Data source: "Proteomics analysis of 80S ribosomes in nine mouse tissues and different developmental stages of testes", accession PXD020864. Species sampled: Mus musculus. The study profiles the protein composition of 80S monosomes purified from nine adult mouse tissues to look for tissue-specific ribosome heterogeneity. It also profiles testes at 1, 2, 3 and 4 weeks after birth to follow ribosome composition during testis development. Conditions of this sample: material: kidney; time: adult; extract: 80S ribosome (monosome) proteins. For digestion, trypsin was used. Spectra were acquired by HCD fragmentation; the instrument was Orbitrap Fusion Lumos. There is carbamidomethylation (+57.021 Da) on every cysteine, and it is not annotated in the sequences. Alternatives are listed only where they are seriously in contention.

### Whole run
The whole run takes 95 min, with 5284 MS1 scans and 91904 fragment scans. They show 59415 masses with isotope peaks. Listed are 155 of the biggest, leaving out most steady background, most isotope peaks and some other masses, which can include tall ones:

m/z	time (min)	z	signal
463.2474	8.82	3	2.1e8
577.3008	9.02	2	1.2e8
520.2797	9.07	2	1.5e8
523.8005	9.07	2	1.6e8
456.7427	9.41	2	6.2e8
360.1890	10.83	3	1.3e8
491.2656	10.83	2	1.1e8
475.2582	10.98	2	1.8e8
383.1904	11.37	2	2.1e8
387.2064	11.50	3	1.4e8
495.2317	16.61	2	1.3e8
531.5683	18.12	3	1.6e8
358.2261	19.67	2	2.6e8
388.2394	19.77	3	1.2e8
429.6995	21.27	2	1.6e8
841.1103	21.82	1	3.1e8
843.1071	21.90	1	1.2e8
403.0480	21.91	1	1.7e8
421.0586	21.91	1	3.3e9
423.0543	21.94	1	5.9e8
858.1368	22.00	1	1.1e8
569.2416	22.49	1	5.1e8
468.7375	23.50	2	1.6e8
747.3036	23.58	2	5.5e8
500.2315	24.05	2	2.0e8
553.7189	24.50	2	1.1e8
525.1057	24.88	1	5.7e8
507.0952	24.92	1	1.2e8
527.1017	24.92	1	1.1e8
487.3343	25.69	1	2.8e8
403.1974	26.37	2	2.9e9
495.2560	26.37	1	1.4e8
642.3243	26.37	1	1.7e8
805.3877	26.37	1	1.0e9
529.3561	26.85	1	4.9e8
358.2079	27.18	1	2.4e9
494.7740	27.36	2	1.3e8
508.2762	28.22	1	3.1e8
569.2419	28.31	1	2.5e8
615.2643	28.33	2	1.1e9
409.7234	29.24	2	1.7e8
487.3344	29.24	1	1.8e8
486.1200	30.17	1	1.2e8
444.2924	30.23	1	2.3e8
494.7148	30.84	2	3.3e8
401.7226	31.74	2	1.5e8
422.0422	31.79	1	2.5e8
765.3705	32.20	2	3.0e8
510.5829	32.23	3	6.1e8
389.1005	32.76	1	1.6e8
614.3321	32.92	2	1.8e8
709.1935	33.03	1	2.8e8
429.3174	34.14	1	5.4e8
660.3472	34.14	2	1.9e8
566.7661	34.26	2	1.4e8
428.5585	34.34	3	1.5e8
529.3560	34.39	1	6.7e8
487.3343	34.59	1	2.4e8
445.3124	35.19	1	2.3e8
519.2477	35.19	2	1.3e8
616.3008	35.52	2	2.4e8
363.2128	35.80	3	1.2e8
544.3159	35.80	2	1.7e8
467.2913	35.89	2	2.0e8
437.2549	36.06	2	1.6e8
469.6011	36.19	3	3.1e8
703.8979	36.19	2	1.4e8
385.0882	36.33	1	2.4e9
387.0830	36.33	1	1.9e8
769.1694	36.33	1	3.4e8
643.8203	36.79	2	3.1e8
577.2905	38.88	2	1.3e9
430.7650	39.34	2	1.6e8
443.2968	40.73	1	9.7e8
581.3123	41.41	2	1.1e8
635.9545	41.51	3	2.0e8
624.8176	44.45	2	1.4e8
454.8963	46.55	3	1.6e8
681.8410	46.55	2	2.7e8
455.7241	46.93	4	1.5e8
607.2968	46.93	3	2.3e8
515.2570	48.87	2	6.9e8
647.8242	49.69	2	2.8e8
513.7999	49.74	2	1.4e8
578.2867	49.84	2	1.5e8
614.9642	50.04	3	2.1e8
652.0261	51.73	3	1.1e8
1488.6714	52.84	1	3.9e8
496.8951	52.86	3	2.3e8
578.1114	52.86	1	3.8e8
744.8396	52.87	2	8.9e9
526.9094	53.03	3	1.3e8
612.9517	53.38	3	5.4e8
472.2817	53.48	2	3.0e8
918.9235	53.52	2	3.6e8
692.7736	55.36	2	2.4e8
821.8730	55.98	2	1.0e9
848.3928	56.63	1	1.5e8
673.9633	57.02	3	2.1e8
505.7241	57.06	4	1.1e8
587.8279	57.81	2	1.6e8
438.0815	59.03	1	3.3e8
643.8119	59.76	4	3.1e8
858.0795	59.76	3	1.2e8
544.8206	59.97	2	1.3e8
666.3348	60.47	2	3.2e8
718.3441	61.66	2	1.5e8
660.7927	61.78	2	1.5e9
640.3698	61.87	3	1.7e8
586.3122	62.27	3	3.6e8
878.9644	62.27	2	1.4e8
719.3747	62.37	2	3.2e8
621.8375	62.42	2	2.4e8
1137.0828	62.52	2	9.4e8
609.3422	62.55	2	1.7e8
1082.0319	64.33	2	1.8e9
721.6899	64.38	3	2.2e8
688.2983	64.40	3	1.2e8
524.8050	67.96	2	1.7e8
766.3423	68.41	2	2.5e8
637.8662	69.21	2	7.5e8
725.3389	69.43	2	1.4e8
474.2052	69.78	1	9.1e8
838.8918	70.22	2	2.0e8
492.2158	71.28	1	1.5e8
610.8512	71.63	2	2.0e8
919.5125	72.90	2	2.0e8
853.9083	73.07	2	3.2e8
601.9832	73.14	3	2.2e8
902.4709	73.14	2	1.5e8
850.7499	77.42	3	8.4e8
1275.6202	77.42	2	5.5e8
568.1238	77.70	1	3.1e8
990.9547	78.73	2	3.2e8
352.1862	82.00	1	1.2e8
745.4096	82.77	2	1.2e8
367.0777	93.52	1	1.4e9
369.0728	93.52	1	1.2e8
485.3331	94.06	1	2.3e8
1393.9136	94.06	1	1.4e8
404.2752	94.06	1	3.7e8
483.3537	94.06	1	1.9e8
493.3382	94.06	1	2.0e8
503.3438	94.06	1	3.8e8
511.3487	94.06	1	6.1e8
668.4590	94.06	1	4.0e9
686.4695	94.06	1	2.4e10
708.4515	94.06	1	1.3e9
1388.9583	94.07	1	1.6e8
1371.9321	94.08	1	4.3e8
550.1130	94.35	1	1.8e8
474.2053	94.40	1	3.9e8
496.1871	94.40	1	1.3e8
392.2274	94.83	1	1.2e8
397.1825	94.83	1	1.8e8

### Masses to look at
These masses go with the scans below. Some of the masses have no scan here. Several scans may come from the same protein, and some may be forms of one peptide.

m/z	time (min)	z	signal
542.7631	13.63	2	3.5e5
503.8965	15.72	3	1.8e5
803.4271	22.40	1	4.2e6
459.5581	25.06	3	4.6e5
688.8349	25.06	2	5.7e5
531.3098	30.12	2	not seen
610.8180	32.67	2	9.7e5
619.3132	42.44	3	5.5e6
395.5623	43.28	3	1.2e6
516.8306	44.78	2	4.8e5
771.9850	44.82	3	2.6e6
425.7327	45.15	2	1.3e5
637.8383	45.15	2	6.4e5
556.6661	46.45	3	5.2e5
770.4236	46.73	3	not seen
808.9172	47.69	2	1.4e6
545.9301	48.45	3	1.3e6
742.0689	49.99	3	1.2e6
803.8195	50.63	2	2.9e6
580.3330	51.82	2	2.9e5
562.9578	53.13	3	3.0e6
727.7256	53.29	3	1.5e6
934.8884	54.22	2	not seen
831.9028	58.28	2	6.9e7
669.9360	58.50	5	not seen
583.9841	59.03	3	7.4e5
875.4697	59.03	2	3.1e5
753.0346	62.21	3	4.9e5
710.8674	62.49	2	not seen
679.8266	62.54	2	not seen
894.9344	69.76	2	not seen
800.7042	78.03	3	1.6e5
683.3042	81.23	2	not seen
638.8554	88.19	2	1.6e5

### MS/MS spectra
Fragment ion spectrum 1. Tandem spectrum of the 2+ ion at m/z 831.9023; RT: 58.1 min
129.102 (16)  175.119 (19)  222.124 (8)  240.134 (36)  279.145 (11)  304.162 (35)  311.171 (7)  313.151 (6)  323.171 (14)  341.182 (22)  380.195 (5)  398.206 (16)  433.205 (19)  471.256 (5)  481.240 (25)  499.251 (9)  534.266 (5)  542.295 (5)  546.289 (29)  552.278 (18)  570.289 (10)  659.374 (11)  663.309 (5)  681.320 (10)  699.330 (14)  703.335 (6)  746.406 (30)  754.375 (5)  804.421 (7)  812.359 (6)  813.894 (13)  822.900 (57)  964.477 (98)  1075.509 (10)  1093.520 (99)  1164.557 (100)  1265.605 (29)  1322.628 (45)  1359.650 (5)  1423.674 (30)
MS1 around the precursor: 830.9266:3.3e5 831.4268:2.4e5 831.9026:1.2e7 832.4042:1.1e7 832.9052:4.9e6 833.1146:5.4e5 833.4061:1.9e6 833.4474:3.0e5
What each peak is: 129.102 = a1+; 175.119 = y1+; 304.162 = b2+; 433.205 = b3+; 822.900 = parent-H2O++; 1359.650 = b11+
Potential peptides:
1) [Carbamyl]-LFEMAYKKM[Oxidation]ASER (15%)
2) [Carbamyl]-LFEM[Oxidation]AYKKMASER (10%)
3) something unlisted (75%)
Localization is not certain.
Protein: Stress-70 protein, mitochondrial (Hspa9, P38647), if the peptide is right

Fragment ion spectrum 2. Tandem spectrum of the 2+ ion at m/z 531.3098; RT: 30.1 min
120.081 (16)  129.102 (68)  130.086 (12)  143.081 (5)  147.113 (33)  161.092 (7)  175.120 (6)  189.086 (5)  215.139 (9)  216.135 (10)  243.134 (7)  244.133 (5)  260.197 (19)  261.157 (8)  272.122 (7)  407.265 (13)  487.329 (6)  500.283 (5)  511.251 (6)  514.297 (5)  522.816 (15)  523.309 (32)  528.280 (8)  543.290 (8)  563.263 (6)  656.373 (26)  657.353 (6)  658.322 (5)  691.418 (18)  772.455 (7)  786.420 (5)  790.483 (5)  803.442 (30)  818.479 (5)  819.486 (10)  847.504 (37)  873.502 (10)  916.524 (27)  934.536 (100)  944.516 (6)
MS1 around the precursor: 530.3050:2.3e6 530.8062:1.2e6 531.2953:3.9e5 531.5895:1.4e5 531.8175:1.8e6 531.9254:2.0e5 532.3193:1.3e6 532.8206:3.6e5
What each peak is: nothing assigned
Potential peptides: none found

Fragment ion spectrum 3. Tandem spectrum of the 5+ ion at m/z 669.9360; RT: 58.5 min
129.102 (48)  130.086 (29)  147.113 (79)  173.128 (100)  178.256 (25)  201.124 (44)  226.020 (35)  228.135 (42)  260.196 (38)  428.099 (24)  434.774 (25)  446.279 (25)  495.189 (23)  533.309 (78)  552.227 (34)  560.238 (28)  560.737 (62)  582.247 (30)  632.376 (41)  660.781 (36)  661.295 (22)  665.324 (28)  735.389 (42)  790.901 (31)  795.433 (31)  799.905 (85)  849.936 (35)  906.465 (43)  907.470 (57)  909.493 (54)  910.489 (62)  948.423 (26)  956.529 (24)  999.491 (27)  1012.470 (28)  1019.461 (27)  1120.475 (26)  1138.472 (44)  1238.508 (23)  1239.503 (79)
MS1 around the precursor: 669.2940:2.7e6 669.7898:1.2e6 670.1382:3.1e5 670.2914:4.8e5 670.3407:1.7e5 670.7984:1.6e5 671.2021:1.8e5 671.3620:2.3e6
What each peak is: 129.102 = y1-H2O+; 130.086 = y1-NH3+; 147.113 = y1+; 228.135 = b3+; 735.389 = y13++; 790.901 = y14-H2O++; 799.905 = y14++; 906.465 = y16++; 999.491 = y18++
Potential peptides:
1) AGVLADDHLIEVN[Deamidated]GENVENASHEEVVEKVTK (35%)
2) AGVLADDHLIEVNGENVENASHEEVVEKVTK at M+1 (25%)
3) something unlisted (40%)
The 1 Da shift has two readings: isotope or deamidation.
Protein: Na(+)/H(+) exchange regulatory cofactor NHE-RF3 (Pdzk1, Q9JIL4), if the peptide is right

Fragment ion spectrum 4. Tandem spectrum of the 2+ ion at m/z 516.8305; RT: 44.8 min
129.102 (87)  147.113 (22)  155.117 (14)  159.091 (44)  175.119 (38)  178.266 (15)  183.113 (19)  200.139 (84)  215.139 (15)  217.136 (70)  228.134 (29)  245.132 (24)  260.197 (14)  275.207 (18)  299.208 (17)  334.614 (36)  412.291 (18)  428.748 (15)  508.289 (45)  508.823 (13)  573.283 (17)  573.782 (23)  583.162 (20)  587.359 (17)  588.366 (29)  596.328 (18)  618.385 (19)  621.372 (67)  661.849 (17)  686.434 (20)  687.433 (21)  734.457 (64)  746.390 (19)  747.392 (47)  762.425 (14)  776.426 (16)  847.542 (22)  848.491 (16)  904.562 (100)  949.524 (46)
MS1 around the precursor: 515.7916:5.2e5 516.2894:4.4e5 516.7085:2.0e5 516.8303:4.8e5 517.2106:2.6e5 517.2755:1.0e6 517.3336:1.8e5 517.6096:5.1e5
What each peak is: 175.119 = y1+; 299.208 = b3+; 412.291 = b4+; 508.289 = y4+; 621.372 = y5+; 734.457 = y6+; 847.542 = y7+; 904.562 = y8+
Potential peptides:
1) KGIILFVSR (99%)
Protein: Small ribosomal subunit protein uS2m (Mrps2, Q924T2)

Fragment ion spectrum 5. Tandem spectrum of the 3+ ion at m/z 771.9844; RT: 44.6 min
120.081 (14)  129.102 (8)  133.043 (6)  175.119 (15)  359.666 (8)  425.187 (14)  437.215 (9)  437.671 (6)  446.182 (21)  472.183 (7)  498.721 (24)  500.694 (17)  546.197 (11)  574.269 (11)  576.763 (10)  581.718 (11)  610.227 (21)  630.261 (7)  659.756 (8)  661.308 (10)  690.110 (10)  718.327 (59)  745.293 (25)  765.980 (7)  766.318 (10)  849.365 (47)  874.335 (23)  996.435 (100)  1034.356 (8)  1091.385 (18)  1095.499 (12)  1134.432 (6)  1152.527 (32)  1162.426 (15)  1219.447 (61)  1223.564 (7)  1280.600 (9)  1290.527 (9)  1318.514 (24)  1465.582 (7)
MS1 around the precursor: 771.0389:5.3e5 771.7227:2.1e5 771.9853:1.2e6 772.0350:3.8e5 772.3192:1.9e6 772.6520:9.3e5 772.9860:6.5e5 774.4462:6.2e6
What each peak is: 120.081 = imm. F; 133.043 = imm. C(cam); 175.119 = y1+; 359.666 = y6++; 425.187 = y7++; 437.215 = y3+; 437.671 = b7++; 446.182 = b3+; 498.721 = y8++; 546.197 = b9++; 574.269 = y4+; 576.763 = y10++; 581.718 = b10++; 610.227 = b11++; 630.261 = b5+; 659.756 = b12++; 661.308 = y5+; 718.327 = y6+; 745.293 = b6+; 765.980 = parent-H2O+++; 766.318 = parent-H2O+++ iso1; 849.365 = y7+; 874.335 = b7+; 996.435 = y8+; 1091.385 = b9+; 1095.499 = y9+; 1134.432 = a10+; 1152.527 = y10+; 1162.426 = b10+; 1219.447 = b11+; 1223.564 = y11+; 1290.527 = a12+; 1318.514 = b12+; 1465.582 = b13+
Potential peptides:
1) RECPSDECGAGVFMGSHFDR (99%)
Protein: Ubiquitin-ribosomal protein eS31 fusion protein (Rps27a, P62983)

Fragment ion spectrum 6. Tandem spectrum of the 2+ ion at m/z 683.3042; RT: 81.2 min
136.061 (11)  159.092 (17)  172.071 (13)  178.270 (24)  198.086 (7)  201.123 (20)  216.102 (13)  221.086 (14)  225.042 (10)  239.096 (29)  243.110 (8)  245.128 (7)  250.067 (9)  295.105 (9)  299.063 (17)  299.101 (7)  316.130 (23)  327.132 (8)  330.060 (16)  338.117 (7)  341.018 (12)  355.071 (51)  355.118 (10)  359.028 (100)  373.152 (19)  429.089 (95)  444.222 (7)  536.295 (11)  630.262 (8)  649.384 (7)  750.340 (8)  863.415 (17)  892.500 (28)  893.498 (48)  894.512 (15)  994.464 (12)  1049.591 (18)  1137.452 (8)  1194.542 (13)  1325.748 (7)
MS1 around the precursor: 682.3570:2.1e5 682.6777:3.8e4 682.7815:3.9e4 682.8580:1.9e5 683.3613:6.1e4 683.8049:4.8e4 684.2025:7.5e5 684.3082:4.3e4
What each peak is: 172.071 = b1+; 243.110 = b2+; 750.340 = y6+; 863.415 = y7+; 994.464 = y8+; 1194.542 = y10+
Potential peptides:
1) [Carbamyl]-QAEMLDDLMEK (40%)
2) something unlisted (60%)
Protein: Adenylate kinase 2, mitochondrial (Ak2, Q9WTP6), if the peptide is right

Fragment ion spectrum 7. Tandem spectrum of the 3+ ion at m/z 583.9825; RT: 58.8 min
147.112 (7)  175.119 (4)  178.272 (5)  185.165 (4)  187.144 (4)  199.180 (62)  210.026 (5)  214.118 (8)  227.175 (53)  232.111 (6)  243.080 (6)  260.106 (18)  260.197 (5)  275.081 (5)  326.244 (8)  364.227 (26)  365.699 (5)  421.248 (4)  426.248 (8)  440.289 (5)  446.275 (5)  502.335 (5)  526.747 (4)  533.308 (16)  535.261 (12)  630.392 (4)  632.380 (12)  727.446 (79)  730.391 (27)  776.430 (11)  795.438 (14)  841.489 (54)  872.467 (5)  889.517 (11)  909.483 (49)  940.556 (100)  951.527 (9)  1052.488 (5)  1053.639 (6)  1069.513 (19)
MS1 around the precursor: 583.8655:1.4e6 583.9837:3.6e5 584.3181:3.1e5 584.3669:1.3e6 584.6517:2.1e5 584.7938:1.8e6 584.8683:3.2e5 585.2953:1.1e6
What each peak is: 147.112 = y1+; 365.699 = y7++; 730.391 = y7+; 776.430 = b7+; 889.517 = b8+
Potential peptides:
1) KGVYLTNIMPQGVAMK (90%)
Protein: a variant or close relative of Na(+)/H(+) exchange regulatory cofactor NHE-RF3 (Pdzk1, Q9JIL4)
Probable co-eluting peptide: IIVNPQTILR, 2+, precursor 583.87. Ions: 175.119 = y1+; 227.175 = b2+; 326.244 = b3+; 440.289 = b4+; 502.335 = y4+; 630.392 = y5+; 727.446 = y6+; 841.489 = y7+; 940.556 = y8+; 1053.639 = y9+

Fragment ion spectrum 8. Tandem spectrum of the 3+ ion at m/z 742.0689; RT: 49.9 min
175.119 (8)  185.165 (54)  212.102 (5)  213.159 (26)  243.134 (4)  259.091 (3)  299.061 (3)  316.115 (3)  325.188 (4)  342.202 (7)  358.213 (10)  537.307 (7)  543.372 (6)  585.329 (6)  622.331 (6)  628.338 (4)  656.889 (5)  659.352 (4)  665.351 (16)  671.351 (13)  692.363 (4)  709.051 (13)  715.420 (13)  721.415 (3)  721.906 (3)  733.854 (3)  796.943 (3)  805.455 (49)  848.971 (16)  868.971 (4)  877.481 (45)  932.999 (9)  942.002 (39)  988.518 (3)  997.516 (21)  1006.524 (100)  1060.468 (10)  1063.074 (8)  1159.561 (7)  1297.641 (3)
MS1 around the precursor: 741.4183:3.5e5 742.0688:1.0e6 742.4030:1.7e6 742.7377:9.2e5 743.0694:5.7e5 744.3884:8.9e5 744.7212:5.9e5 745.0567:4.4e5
What each peak is: 175.119 = y1+; 185.165 = a2+; 213.159 = b2+; 243.134 = internal-IE; 259.091 = internal-EE; 316.115 = internal-EEG; 342.202 = b3+; 358.213 = y6++; 543.372 = y4+; 628.338 = y18+++; 656.889 = y12++; 671.351 = y19+++; 709.051 = y20+++; 715.420 = y6+; 721.415 = y13++; 796.943 = y15-NH3++; 805.455 = y15++; 848.971 = y16++; 868.971 = y17-NH3++; 877.481 = y17++; 932.999 = y18-H2O++; 942.002 = y18++; 997.516 = y19-H2O++; 1006.524 = y19++; 1063.074 = y20++
Potential peptides:
1) VIEEGSPAEKAGLLDGDRVLR (99%)
Protein: Na(+)/H(+) exchange regulatory cofactor NHE-RF3 (Pdzk1, Q9JIL4)

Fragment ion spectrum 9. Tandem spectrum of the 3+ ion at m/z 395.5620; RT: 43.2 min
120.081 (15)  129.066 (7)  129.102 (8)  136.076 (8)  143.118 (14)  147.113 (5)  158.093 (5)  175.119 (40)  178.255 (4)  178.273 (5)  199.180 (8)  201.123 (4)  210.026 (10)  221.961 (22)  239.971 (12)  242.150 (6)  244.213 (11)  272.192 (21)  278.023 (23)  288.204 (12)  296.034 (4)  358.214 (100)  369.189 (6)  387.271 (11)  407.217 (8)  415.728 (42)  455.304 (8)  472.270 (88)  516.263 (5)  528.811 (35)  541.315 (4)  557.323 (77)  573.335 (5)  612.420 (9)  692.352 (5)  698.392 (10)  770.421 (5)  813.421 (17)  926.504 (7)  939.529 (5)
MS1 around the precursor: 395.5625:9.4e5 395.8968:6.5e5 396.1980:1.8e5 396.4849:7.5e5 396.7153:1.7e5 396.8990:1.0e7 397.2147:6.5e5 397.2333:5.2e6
What each peak is: 129.066 = b2+; 158.093 = y1-NH3+; 175.119 = y1+; 242.150 = b3+; 272.192 = y4++; 288.204 = y2+; 358.214 = y6++; 387.271 = y3+; 407.217 = y7-NH3++; 415.728 = y7++; 472.270 = y8++; 528.811 = y9++; 557.323 = y10++; 698.392 = y6-NH3+; 813.421 = y7-NH3+; 926.504 = y8-NH3+
Potential peptides:
1) AGLLDGDRVLR (99%)
Protein: Na(+)/H(+) exchange regulatory cofactor NHE-RF3 (Pdzk1, Q9JIL4)

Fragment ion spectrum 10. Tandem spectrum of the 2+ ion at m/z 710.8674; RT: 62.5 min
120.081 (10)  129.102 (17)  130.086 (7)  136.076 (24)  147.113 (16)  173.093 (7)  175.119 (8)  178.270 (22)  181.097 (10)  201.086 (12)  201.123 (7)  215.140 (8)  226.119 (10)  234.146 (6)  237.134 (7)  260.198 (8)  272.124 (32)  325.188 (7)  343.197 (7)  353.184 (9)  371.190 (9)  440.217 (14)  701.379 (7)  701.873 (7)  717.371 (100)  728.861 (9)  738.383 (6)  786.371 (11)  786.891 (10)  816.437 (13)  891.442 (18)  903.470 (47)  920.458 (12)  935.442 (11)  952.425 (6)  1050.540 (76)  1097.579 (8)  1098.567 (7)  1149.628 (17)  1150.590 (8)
What each peak is: 120.081 = imm. F; 173.093 = a2+; 175.119 = y1+; 201.086 = b2+; 272.124 = b3+; 343.197 = a4+; 353.184 = b4-H2O+; 371.190 = b4+; 717.371 = y6+; 816.437 = y7+; 903.470 = y8+; 1050.540 = y9+
Potential peptides:
1) EAAVFSVPVMTNR (99%)
Protein: Collagen alpha-1(XV) chain (Col15a1, O35206)

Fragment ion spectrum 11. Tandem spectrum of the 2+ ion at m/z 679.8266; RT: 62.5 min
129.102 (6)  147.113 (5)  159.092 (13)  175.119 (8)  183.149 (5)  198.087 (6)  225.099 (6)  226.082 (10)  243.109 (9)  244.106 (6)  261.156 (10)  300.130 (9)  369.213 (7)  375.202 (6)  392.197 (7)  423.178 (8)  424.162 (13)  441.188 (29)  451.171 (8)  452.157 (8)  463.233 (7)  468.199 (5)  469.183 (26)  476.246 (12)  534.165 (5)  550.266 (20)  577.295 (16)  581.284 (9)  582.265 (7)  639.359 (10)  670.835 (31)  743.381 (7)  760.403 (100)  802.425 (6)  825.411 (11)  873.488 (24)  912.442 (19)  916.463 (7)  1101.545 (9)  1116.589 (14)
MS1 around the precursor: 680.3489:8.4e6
What each peak is: 175.119 = y1+; 639.359 = y5+; 670.835 = parent-H2O++; 802.425 = y6+; 916.463 = y7+; 1101.545 = y9+
Potential peptides:
1) QEGQNYGFFLR (90%)
Protein: Na(+)/H(+) exchange regulatory cofactor NHE-RF3 (Pdzk1, Q9JIL4)
Probable co-eluting peptide: QNGWLPISAMNK, 2+, precursor 679.85. Ions: 147.113 = y1+; 243.109 = b2+; 261.156 = y2+; 300.130 = b3+; 392.197 = y3+; 463.233 = y4+; 550.266 = y5+; 760.403 = y7+; 873.488 = y8+; 1116.589 = y10+

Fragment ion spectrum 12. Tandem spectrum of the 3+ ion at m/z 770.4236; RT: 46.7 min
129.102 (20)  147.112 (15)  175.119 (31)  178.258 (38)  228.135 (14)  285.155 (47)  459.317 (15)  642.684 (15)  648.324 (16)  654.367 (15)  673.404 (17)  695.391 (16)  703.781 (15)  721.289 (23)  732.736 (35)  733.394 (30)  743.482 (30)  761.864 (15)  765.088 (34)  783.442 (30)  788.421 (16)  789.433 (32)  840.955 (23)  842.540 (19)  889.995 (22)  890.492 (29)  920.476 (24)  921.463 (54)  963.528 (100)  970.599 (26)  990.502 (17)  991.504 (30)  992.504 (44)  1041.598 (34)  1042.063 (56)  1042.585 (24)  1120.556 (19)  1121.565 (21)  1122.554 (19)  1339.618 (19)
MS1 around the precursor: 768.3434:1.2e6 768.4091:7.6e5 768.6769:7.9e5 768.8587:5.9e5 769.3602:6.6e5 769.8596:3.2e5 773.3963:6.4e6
What each peak is: 129.102 = y1-H2O+; 147.112 = y1+; 228.135 = b2+; 285.155 = b3+; 654.367 = y11++; 743.482 = y6+; 842.540 = y7+; 889.995 = y15++; 890.492 = y15++ iso1; 963.528 = y16++; 970.599 = y8+
Potential peptides:
1) INGVFVDKEEHAQVVELVRK (90%)
Protein: Na(+)/H(+) exchange regulatory cofactor NHE-RF3 (Pdzk1, Q9JIL4)

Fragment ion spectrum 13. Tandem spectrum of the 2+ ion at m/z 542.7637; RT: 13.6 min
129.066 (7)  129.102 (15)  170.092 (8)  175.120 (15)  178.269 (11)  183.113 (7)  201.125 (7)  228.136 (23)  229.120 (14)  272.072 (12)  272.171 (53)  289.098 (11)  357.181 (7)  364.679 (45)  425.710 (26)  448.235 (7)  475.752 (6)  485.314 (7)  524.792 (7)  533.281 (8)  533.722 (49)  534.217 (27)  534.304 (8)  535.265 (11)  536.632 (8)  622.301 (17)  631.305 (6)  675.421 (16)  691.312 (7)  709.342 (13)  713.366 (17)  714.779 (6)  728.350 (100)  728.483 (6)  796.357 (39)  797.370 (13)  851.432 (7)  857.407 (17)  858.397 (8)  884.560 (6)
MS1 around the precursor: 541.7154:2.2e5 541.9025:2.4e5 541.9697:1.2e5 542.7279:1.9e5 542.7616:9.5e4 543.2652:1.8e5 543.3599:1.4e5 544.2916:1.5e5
What each peak is: 129.066 = b2+; 175.120 = y1+; 201.125 = internal-VE-CO; 228.136 = b3+; 229.120 = internal-VE; 272.171 = y2+; 357.181 = b4+; 364.679 = y6++; 631.305 = y5+; 728.350 = y6+; 857.407 = y7+
Potential peptides:
1) GAVEPCAQPR (99%)
Protein: Na(+)/H(+) exchange regulatory cofactor NHE-RF3 (Pdzk1, Q9JIL4)

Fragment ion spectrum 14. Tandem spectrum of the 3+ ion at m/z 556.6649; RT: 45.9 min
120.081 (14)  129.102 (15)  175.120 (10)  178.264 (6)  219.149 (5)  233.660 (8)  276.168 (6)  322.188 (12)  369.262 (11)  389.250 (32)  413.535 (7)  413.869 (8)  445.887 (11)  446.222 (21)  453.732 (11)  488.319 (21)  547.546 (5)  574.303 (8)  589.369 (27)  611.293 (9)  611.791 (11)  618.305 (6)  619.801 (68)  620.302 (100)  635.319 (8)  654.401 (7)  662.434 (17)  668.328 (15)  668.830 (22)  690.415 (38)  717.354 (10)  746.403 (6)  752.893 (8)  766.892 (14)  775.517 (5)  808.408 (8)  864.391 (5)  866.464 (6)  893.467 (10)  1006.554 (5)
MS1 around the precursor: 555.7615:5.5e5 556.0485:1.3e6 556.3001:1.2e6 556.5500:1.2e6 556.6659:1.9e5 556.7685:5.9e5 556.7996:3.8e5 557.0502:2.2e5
What each peak is: 120.081 = b2-NH3++; 129.102 = y1-H2O+; 233.660 = b4++; 369.262 = b3+; 618.305 = y5+; 662.434 = b6+; 746.403 = y6+; 775.517 = b7+; 893.467 = y7+; 1006.554 = y8+
Potential peptides:
1) RVLPPVIFKDENLK (90%)
Protein: Small ribosomal subunit protein mS22 (Mrps22, Q9CXW2)
Probable co-eluting peptide: KCDLHRLEEGPPVTTVLTR, 4+, precursor 556.05. Ions: 175.120 = y1+; 276.168 = y2+; 389.250 = y3+; 488.319 = y4+; 589.369 = y5+; 690.415 = y6+

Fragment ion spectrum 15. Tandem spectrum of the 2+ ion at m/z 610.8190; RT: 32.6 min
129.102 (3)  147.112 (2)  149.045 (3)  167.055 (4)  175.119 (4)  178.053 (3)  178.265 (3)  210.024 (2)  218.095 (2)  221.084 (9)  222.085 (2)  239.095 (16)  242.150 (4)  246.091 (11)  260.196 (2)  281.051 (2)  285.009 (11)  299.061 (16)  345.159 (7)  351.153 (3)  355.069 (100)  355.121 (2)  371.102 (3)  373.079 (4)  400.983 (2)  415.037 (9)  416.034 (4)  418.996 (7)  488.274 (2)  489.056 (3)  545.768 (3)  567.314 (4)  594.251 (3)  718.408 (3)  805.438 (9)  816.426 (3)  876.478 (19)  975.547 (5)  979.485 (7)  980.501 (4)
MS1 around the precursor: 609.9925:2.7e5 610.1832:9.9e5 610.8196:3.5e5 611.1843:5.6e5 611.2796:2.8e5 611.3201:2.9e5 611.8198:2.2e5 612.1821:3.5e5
What each peak is: 129.102 = y1-H2O+; 147.112 = y1+; 218.095 = a2+; 246.091 = b2+; 345.159 = b3+; 488.274 = y10++; 718.408 = y7+; 805.438 = y8+; 876.478 = y9+; 975.547 = y10+
Potential peptides:
1) [Carbamyl]-AMVASGSELGKK (35%)
2) something unlisted (65%)
Protein: Adenylate kinase 2, mitochondrial (Ak2, Q9WTP6), if the peptide is right

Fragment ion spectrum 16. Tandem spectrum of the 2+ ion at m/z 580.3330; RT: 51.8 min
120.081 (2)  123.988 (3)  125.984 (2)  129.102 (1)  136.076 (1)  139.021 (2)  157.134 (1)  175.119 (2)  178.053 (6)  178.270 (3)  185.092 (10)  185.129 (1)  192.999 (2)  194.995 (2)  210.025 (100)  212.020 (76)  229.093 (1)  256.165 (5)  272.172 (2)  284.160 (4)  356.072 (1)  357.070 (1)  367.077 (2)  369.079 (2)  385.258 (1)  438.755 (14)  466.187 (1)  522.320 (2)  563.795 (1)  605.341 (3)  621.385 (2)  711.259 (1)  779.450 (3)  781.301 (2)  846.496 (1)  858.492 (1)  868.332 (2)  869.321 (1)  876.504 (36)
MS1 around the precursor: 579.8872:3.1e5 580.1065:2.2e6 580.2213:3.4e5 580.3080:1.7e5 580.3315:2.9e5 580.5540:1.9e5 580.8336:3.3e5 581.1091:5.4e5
What each peak is: 175.119 = y1+; 185.092 = b2+; 256.165 = a3+; 272.172 = y2+; 284.160 = b3+; 385.258 = y3+; 438.755 = y8++; 522.320 = y4+; 605.341 = internal-PSAVHL; 621.385 = y5+; 779.450 = y7+; 858.492 = y8-H2O+; 876.504 = y8+
Potential peptides:
1) [Acetyl]-AAVPSAVHLPR (99%)
Protein: Lysophospholipase-like protein 1 (Lyplal1, Q3UFF7)

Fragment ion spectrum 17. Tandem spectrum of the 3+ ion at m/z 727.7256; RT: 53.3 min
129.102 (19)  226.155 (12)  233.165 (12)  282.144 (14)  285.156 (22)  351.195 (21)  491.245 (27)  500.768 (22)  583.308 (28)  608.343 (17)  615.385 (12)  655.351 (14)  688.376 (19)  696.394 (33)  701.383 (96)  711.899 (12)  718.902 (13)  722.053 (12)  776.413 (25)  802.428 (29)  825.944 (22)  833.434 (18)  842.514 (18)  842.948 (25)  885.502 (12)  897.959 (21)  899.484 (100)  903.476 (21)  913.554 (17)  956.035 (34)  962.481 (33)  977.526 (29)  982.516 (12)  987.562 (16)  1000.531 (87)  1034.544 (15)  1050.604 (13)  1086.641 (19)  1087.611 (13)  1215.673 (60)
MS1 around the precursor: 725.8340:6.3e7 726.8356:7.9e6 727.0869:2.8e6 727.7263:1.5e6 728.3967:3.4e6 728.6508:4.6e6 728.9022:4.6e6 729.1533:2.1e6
Relative to scan 12, this peptide measures about 128.09 Da lighter. Recurring here: scan 12's b3+. Shifted by that mass, divided by the ion's charge: scan 12's y6+ to 615.385 (y5+ here), y8+ to 842.514 (y7+ here), y15++ to 825.944 (y14++ here), y16++ to 899.484 (y15++ here).
What each peak is: 285.156 = b3+; 615.385 = y5+; 718.902 = y12++; 722.053 = parent-NH3+++; 776.413 = y13++; 825.944 = y14++; 833.434 = b15++; 842.514 = y7+; 897.959 = b16++; 899.484 = y15++; 913.554 = y8+; 977.526 = y17++; 1034.544 = y18++; 1050.604 = y9+
Potential peptides:
1) INGVFVDKEEHAQVVELVR (99%)
Protein: Na(+)/H(+) exchange regulatory cofactor NHE-RF3 (Pdzk1, Q9JIL4)
Probable co-eluting peptide: KPLPDHVSIVEPKDEILPTTPISEQK, 4+, precursor 728.40. Ions: 226.155 = b2+; 491.245 = y4+; 688.376 = b6+; 701.383 = y6+; 903.476 = y8+; 987.562 = b9+; 1000.531 = y9+; 1086.641 = b10+; 1215.673 = b11+

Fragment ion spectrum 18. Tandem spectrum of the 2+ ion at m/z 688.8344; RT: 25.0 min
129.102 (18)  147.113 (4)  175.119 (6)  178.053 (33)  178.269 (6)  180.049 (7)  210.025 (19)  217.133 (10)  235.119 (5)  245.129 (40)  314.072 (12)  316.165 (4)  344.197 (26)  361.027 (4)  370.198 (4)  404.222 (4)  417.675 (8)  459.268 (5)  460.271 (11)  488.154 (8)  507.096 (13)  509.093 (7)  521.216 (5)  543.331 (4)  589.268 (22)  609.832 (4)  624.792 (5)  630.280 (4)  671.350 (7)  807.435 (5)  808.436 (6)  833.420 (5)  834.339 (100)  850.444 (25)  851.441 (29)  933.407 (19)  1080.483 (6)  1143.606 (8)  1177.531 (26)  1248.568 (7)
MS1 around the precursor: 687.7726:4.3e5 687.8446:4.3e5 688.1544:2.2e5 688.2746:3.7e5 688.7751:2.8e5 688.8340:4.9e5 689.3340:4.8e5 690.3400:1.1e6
What each peak is: 175.119 = y1+; 316.165 = internal-APF; 344.197 = internal-PFV; 417.675 = y7++; 521.216 = y4+; 543.331 = b5+; 589.268 = y10++; 624.792 = y11++; 834.339 = y7+; 933.407 = y8+; 1080.483 = y9+; 1177.531 = y10+; 1248.568 = y11+
Potential peptides:
1) KAPFVPTDECGR (99%)
Protein: Cytoplasmic 60S subunit biogenesis factor ZNF622 (Znf622, Q91VY9)

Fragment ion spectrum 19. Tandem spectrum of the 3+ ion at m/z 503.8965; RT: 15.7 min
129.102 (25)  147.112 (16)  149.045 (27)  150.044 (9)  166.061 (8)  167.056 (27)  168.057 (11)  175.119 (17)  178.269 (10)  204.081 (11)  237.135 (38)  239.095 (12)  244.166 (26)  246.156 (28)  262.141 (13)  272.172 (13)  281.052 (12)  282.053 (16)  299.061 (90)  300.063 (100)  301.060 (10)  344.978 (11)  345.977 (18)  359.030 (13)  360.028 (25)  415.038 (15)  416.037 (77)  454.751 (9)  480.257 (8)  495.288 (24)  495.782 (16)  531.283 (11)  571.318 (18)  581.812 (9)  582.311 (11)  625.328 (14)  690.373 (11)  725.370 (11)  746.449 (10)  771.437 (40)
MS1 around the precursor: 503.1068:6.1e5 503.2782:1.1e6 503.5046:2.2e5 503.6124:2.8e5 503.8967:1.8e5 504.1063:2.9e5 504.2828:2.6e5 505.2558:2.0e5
What each peak is: nothing assigned
Potential peptides: unidentified

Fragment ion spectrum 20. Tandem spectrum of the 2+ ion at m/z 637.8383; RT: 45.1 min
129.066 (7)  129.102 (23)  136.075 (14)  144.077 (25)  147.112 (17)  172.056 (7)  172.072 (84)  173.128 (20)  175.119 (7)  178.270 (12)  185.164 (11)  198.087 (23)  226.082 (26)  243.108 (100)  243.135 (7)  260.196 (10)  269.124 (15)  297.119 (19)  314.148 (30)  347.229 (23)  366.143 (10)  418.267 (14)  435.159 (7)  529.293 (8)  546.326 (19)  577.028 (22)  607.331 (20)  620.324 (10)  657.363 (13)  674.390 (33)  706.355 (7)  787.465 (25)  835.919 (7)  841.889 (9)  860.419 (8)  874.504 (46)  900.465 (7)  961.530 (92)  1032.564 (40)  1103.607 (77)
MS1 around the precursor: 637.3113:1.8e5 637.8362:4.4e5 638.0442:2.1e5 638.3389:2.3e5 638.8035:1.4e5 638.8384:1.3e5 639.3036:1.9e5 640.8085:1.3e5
What each peak is: 129.102 = y1-H2O+; 144.077 = a1+; 147.112 = y1+; 172.072 = b1+; 226.082 = b2-NH3+; 243.108 = b2+; 260.196 = y2+; 297.119 = b3-NH3+; 314.148 = b3+; 347.229 = y3+; 418.267 = y4+; 529.293 = y5-NH3+; 546.326 = y5+; 657.363 = y6-NH3+; 674.390 = y6+; 787.465 = y7+; 874.504 = y8+; 961.530 = y9+; 1032.564 = y10+; 1103.607 = y11+
Potential peptides:
1) [Carbamyl]-QAASSLQQASLK (85%)
2) something unlisted (15%)
Protein: Stress-70 protein, mitochondrial (Hspa9, P38647)

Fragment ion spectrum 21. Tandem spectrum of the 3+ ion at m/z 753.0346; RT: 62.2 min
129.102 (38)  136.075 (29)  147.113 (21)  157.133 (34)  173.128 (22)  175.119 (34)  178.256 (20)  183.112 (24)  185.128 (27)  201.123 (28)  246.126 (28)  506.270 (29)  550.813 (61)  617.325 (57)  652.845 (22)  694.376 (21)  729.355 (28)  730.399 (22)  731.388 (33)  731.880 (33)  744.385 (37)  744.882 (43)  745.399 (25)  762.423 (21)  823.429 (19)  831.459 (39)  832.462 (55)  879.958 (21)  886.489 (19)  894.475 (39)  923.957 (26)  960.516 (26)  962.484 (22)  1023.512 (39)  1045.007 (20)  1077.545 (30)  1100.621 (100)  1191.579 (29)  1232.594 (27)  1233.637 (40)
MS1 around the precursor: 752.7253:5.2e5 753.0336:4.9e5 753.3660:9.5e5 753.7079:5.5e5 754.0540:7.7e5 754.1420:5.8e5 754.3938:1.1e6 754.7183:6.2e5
What each peak is: 175.119 = y1+; 506.270 = y4+; 550.813 = y10++; 729.355 = y19+++; 744.882 = y13++; 745.399 = y6-NH3+; 762.423 = y6+; 1045.007 = y18++; 1100.621 = y10+
Potential peptides:
1) APDQDEIDCLPGLAKQPSFR (90%)
Protein: Lysosomal protective protein (Ctsa, P16675)

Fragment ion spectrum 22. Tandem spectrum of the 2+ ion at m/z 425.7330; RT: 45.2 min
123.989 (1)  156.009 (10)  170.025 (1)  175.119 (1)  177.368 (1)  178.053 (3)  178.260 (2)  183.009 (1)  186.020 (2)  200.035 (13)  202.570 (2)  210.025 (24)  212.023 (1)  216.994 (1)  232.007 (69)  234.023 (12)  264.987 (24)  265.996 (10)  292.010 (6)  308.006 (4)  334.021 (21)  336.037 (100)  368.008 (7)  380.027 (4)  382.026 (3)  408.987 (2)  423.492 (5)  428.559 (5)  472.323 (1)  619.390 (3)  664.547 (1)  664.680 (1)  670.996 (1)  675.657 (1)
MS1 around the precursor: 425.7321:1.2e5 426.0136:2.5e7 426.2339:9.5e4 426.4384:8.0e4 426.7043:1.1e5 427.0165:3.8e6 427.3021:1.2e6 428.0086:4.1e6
What each peak is: 175.119 = y1+; 472.323 = y4+; 619.390 = y5+
Potential peptides:
1) ACFLLAR (90%)
Protein: SH3 domain and tetratricopeptide repeats 1 (Sh3tc1, G3X9F6)

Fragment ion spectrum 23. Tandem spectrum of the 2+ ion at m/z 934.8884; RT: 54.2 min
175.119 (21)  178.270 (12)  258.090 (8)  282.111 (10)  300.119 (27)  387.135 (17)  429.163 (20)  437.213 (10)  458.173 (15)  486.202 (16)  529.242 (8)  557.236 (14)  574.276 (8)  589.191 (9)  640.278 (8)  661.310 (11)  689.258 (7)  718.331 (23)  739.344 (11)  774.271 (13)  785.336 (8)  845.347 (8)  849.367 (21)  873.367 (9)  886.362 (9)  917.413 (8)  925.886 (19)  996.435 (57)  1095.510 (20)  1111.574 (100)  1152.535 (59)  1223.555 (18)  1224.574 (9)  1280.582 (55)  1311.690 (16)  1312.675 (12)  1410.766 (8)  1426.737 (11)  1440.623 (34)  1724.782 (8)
Against scan 5, this peptide measures about 445.17 Da lighter. Recurring here: that scan's y4+, y5+, y6+, y7+, y8+, y9+, y10+ and y11+. Moved by the same mass: scan 5's b6+ to 300.119 (b3+ here), b7+ to 429.163 (b4+ here), b11+ to 774.271 (b8+ here).
What each peak is: 175.119 = y1+; 282.111 = b3-H2O+; 300.119 = b3+; 429.163 = b4+; 437.213 = y3+; 574.276 = y4+; 589.191 = b5+; 661.310 = y5+; 718.331 = y6+; 774.271 = b8+; 785.336 = y14++; 849.367 = y7+; 886.362 = y16++; 925.886 = parent-H2O++; 996.435 = y8+; 1095.510 = y9+; 1152.535 = y10+; 1223.555 = y11+; 1280.582 = y12+; 1440.623 = y13+
Potential peptides:
1) PSDECGAGVFMGSHFDR (99%)
Protein: Ubiquitin-ribosomal protein eS31 fusion protein (Rps27a, P62983)

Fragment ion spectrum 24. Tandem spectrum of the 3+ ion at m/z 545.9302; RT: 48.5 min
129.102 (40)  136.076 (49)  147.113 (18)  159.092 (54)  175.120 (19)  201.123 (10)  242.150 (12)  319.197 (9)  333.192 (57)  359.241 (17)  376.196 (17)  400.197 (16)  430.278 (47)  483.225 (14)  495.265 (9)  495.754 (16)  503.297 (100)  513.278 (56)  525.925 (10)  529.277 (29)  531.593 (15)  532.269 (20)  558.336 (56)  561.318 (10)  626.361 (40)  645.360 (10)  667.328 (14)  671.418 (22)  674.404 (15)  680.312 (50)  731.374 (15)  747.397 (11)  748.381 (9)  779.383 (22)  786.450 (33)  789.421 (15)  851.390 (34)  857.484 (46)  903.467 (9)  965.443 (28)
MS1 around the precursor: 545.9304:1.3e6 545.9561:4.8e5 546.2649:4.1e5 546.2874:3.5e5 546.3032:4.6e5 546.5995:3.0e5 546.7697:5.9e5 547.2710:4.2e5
What each peak is: 129.102 = y1-H2O+; 136.076 = imm. Y; 147.113 = y1+; 201.123 = y2-NH3+; 319.197 = y3+; 495.265 = y5-H2O+; 513.278 = y5+; 626.361 = y6+; 667.328 = y12++; 731.374 = y13++; 789.421 = y7+; 903.467 = y8+
Potential peptides:
1) [Carbamyl]-MKETAENYLGHTAK (80%)
2) MK[Carbamyl]ETAENYLGHTAK (10%)
3) something unlisted (10%)
Localization is not certain.
Protein: Stress-70 protein, mitochondrial (Hspa9, P38647)

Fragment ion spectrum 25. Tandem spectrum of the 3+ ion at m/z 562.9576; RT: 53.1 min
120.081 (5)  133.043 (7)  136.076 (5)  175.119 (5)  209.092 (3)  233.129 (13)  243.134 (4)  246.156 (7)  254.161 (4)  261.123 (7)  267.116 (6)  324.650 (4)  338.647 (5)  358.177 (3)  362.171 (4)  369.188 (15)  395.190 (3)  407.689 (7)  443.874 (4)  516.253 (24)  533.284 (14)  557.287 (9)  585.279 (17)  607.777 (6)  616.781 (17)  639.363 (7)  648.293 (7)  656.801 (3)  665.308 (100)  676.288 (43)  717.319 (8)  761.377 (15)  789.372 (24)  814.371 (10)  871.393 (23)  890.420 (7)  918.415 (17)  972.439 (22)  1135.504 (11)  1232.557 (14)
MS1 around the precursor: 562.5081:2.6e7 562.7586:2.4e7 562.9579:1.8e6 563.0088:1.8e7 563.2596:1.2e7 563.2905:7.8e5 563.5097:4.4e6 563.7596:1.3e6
What each peak is: 120.081 = imm. F; 136.076 = imm. Y; 175.119 = y1+; 516.253 = b9-NH3++; 557.287 = parent-NH3+++; 639.363 = y5+
Potential peptides:
1) LSKQEGQNYGFFLR (60%)
2) something unlisted (40%)
Protein: Na(+)/H(+) exchange regulatory cofactor NHE-RF3 (Pdzk1, Q9JIL4), if the peptide is right

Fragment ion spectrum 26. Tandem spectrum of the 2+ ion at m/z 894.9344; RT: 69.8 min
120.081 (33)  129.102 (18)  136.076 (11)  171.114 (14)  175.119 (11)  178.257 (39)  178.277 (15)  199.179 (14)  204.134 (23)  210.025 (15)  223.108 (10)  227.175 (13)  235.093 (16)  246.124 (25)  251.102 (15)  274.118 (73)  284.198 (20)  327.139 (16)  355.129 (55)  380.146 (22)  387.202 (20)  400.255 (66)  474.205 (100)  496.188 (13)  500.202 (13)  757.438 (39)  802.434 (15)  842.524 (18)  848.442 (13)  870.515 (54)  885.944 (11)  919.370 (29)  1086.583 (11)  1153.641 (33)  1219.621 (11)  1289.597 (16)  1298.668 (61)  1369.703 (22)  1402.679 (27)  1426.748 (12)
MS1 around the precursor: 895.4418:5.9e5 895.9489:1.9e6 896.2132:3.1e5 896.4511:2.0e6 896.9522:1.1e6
What each peak is: 235.093 = y2+; 246.124 = a2+; 274.118 = b2+; 387.202 = b3+; 500.202 = internal-PGETD; 757.438 = b6+; 842.524 = a7+; 870.515 = b7+; 885.944 = parent-H2O++; 919.370 = y9+; 1153.641 = b10+; 1289.597 = y12+; 1369.703 = b12+; 1402.679 = y13+; 1426.748 = b13+
Potential peptides:
1) SWILTRLPGETDGQSE (90%)
Protein: Lysophospholipase-like protein 1 (Lyplal1, Q3UFF7)

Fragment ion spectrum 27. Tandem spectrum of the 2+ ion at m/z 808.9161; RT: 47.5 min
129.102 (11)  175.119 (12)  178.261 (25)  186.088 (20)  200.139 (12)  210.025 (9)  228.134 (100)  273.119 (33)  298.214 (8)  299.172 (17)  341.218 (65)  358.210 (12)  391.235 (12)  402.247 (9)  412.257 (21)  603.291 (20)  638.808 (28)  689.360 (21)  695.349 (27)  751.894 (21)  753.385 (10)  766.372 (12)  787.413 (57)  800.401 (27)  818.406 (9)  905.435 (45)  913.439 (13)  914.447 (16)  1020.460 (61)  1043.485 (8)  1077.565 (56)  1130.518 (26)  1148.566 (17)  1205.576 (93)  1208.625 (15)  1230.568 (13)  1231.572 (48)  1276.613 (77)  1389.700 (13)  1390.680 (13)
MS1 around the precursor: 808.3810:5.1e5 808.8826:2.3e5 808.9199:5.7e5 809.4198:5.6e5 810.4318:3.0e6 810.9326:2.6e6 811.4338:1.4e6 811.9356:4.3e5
What each peak is: 175.119 = y1+; 200.139 = a2+; 228.134 = b2+; 298.214 = internal-LLA; 341.218 = b3+; 402.247 = y3+; 412.257 = b4+; 603.291 = y11++; 638.808 = y12++; 689.360 = y6+; 695.349 = y13++; 751.894 = y14++; 800.401 = parent-NH3++; 818.406 = y7+; 905.435 = y8+; 1020.460 = y9+; 1148.566 = y10+; 1205.576 = y11+; 1276.613 = y12+; 1389.700 = y13+
Potential peptides:
1) [Carbamyl]-ALLAGKDSETGENIR (90%)
Protein: Stress-70 protein, mitochondrial (Hspa9, P38647)

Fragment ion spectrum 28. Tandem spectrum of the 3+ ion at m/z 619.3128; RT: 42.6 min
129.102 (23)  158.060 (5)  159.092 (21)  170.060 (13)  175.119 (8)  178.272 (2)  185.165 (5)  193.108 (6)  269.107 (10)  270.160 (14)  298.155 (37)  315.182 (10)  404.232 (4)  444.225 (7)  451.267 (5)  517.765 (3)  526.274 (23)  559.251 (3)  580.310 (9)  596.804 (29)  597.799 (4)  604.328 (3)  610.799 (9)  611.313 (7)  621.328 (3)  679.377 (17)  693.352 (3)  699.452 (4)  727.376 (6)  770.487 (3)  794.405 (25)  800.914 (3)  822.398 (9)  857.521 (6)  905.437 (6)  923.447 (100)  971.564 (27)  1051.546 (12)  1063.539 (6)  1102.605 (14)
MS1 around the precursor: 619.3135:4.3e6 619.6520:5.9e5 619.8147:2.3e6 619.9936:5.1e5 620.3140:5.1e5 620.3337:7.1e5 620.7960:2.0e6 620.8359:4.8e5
Relative to scan 8, the neutral mass is about 368.27 Da lighter. Recurring here: that scan's y1+. Moved by the same mass, divided by the ion's charge: that scan's y15++ to 621.328 (y12++ here), y17++ to 693.352 (y14++ here), y19++ to 822.398 (y16++ here).
What each peak is: 175.119 = y1+; 185.165 = a2+; 621.328 = y12++; 693.352 = y14++; 727.376 = y7-H2O+; 822.398 = y16++
Potential peptides:
1) VIEEGSPAEKAGLLDGDR (60%)
2) something unlisted (40%)
Protein: Na(+)/H(+) exchange regulatory cofactor NHE-RF3 (Pdzk1, Q9JIL4), if the peptide is right

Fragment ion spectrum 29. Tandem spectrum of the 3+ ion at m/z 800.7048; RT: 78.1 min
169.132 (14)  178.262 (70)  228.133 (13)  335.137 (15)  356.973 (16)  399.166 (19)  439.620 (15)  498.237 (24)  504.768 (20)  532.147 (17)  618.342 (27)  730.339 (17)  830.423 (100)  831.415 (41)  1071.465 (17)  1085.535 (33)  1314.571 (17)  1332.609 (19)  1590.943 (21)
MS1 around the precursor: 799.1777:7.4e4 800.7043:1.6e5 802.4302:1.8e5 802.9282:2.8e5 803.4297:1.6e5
What each peak is: 169.132 = a2+; 399.166 = internal-PWD; 498.237 = b4+; 618.342 = y5+; 830.423 = y7+; 1085.535 = y10+; 1314.571 = b12+
Potential peptides:
1) VPWDPIDESMSGPGTPDAQLMR at M+1 (60%)
2) something unlisted (40%)
Protein: SH3 domain and tetratricopeptide repeats 1 (Sh3tc1, G3X9F6), if the peptide is right

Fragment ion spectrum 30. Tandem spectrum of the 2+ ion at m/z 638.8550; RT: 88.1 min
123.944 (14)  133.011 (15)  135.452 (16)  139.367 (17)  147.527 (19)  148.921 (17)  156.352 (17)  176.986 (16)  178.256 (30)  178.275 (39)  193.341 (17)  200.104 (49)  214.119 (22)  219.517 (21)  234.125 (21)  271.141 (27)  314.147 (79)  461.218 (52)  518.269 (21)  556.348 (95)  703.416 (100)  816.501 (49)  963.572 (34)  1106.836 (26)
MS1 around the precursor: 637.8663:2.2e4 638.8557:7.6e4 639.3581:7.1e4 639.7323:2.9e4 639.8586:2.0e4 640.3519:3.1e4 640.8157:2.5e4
What each peak is: 200.104 = b2+; 214.119 = internal-VN; 314.147 = b3+; 461.218 = b4+; 556.348 = y5+; 703.416 = y6+; 816.501 = y7+; 963.572 = y8+
Potential peptides:
1) [Carbamyl]-GVNFLFPIQAK (90%)
Protein: Nucleolar RNA helicase 2 (Ddx21, Q9JIK5)

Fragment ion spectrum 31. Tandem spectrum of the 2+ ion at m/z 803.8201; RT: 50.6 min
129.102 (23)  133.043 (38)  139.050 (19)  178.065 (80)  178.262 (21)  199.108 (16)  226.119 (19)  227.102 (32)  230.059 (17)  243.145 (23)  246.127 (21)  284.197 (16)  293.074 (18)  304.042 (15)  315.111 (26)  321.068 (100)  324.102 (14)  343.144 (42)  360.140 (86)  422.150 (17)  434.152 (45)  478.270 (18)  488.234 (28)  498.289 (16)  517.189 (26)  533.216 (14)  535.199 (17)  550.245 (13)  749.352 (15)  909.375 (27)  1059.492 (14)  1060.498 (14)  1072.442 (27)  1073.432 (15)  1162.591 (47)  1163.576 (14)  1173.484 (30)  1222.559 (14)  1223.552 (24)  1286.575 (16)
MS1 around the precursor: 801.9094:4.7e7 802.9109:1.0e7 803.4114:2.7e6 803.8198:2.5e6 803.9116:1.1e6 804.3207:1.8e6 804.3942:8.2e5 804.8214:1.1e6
What each peak is: 133.043 = a1+; 199.108 = internal-PE-CO; 227.102 = internal-PE; 243.145 = internal-NK; 293.074 = a2+; 321.068 = b2+; 324.102 = internal-YC; 360.140 = y3+; 422.150 = internal-CFN; 434.152 = b3+; 488.234 = y4+; 517.189 = b4-H2O+; 535.199 = b4+; 550.245 = internal-CFNK; 749.352 = y6+; 909.375 = y7+; 1072.442 = y8+; 1173.484 = y9+; 1286.575 = y10+
Potential peptides:
1) CCLTYCFNKPED (99%)
Protein: Ubiquitin-ribosomal protein eS31 fusion protein (Rps27a, P62983)

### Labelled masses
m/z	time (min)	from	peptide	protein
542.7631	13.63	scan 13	GAVEPCAQPR	Pdzk1
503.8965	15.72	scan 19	not assigned	-
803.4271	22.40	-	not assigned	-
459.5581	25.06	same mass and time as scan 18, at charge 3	KAPFVPTDECGR	Znf622
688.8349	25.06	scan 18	KAPFVPTDECGR	Znf622
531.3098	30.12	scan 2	not assigned	-
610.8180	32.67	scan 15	[Carbamyl]-AMVASGSELGKK (only a guess)	Ak2, if the peptide is right
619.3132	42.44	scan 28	VIEEGSPAEKAGLLDGDR (uncertain)	Pdzk1, if the peptide is right
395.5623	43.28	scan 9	AGLLDGDRVLR	Pdzk1
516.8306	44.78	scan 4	KGIILFVSR	Mrps2
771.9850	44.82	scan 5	RECPSDECGAGVFMGSHFDR	Rps27a
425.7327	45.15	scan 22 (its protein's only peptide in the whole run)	ACFLLAR	Sh3tc1 (rests on one peptide)
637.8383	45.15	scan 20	[Carbamyl]-QAASSLQQASLK	Hspa9
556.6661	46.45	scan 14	RVLPPVIFKDENLK	Mrps22
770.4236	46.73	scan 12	INGVFVDKEEHAQVVELVRK	Pdzk1
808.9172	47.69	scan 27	[Carbamyl]-ALLAGKDSETGENIR	Hspa9
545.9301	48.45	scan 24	[Carbamyl]-MKETAENYLGHTAK (site uncertain)	Hspa9
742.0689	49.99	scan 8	VIEEGSPAEKAGLLDGDRVLR	Pdzk1
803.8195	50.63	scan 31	CCLTYCFNKPED	Rps27a
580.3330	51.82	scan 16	[Acetyl]-AAVPSAVHLPR	Lyplal1
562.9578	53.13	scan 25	LSKQEGQNYGFFLR (uncertain)	Pdzk1, if the peptide is right
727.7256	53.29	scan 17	INGVFVDKEEHAQVVELVR	Pdzk1
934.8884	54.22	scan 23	PSDECGAGVFMGSHFDR	Rps27a
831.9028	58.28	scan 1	[Carbamyl]-LFEMAYKKM[Oxidation]ASER (only a guess)	Hspa9, if the peptide is right
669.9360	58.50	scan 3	AGVLADDHLIEVN[Deamidated]GENVENASHEEVVEKVTK (only a guess)	Pdzk1, if the peptide is right
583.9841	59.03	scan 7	KGVYLTNIMPQGVAMK	a variant or close relative of Pdzk1
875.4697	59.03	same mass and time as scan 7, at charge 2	KGVYLTNIMPQGVAMK	a variant or close relative of Pdzk1
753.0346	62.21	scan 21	APDQDEIDCLPGLAKQPSFR	Ctsa
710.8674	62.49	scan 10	EAAVFSVPVMTNR	Col15a1
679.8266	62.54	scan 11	QEGQNYGFFLR	Pdzk1
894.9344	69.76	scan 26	SWILTRLPGETDGQSE	Lyplal1
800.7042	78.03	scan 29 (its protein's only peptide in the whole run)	VPWDPIDESMSGPGTPDAQLMR at M+1 (uncertain)	Sh3tc1, if the peptide is right (rests on one peptide)
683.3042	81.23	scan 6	[Carbamyl]-QAEMLDDLMEK (only a guess)	Ak2, if the peptide is right
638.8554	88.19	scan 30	[Carbamyl]-GVNFLFPIQAK	Ddx21

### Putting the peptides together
- Scans 5, 23 and 31: 3 peptides of Ubiquitin-ribosomal protein eS31 fusion protein (Rps27a, P62983). These scans cover residues 119-138 and 144-155 of its 156 residues.
- Scans 7, 8, 9, 11, 12, 13 and 17: 7 peptides of Na(+)/H(+) exchange regulatory cofactor NHE-RF3 (Pdzk1, Q9JIL4) or of its close relatives. Scans 3, 25 and 28 may belong here too.
- Scans 16 and 26: 2 peptides of Lysophospholipase-like protein 1 (Lyplal1, Q3UFF7). These scans cover residues 2-12 and 224-239 of its 239 residues.
- Scans 20, 24 and 27: 3 peptides of Stress-70 protein, mitochondrial (Hspa9, P38647). These scans cover residues 174-187 and 620-646 of its 679 residues. Scan 1 may belong here too.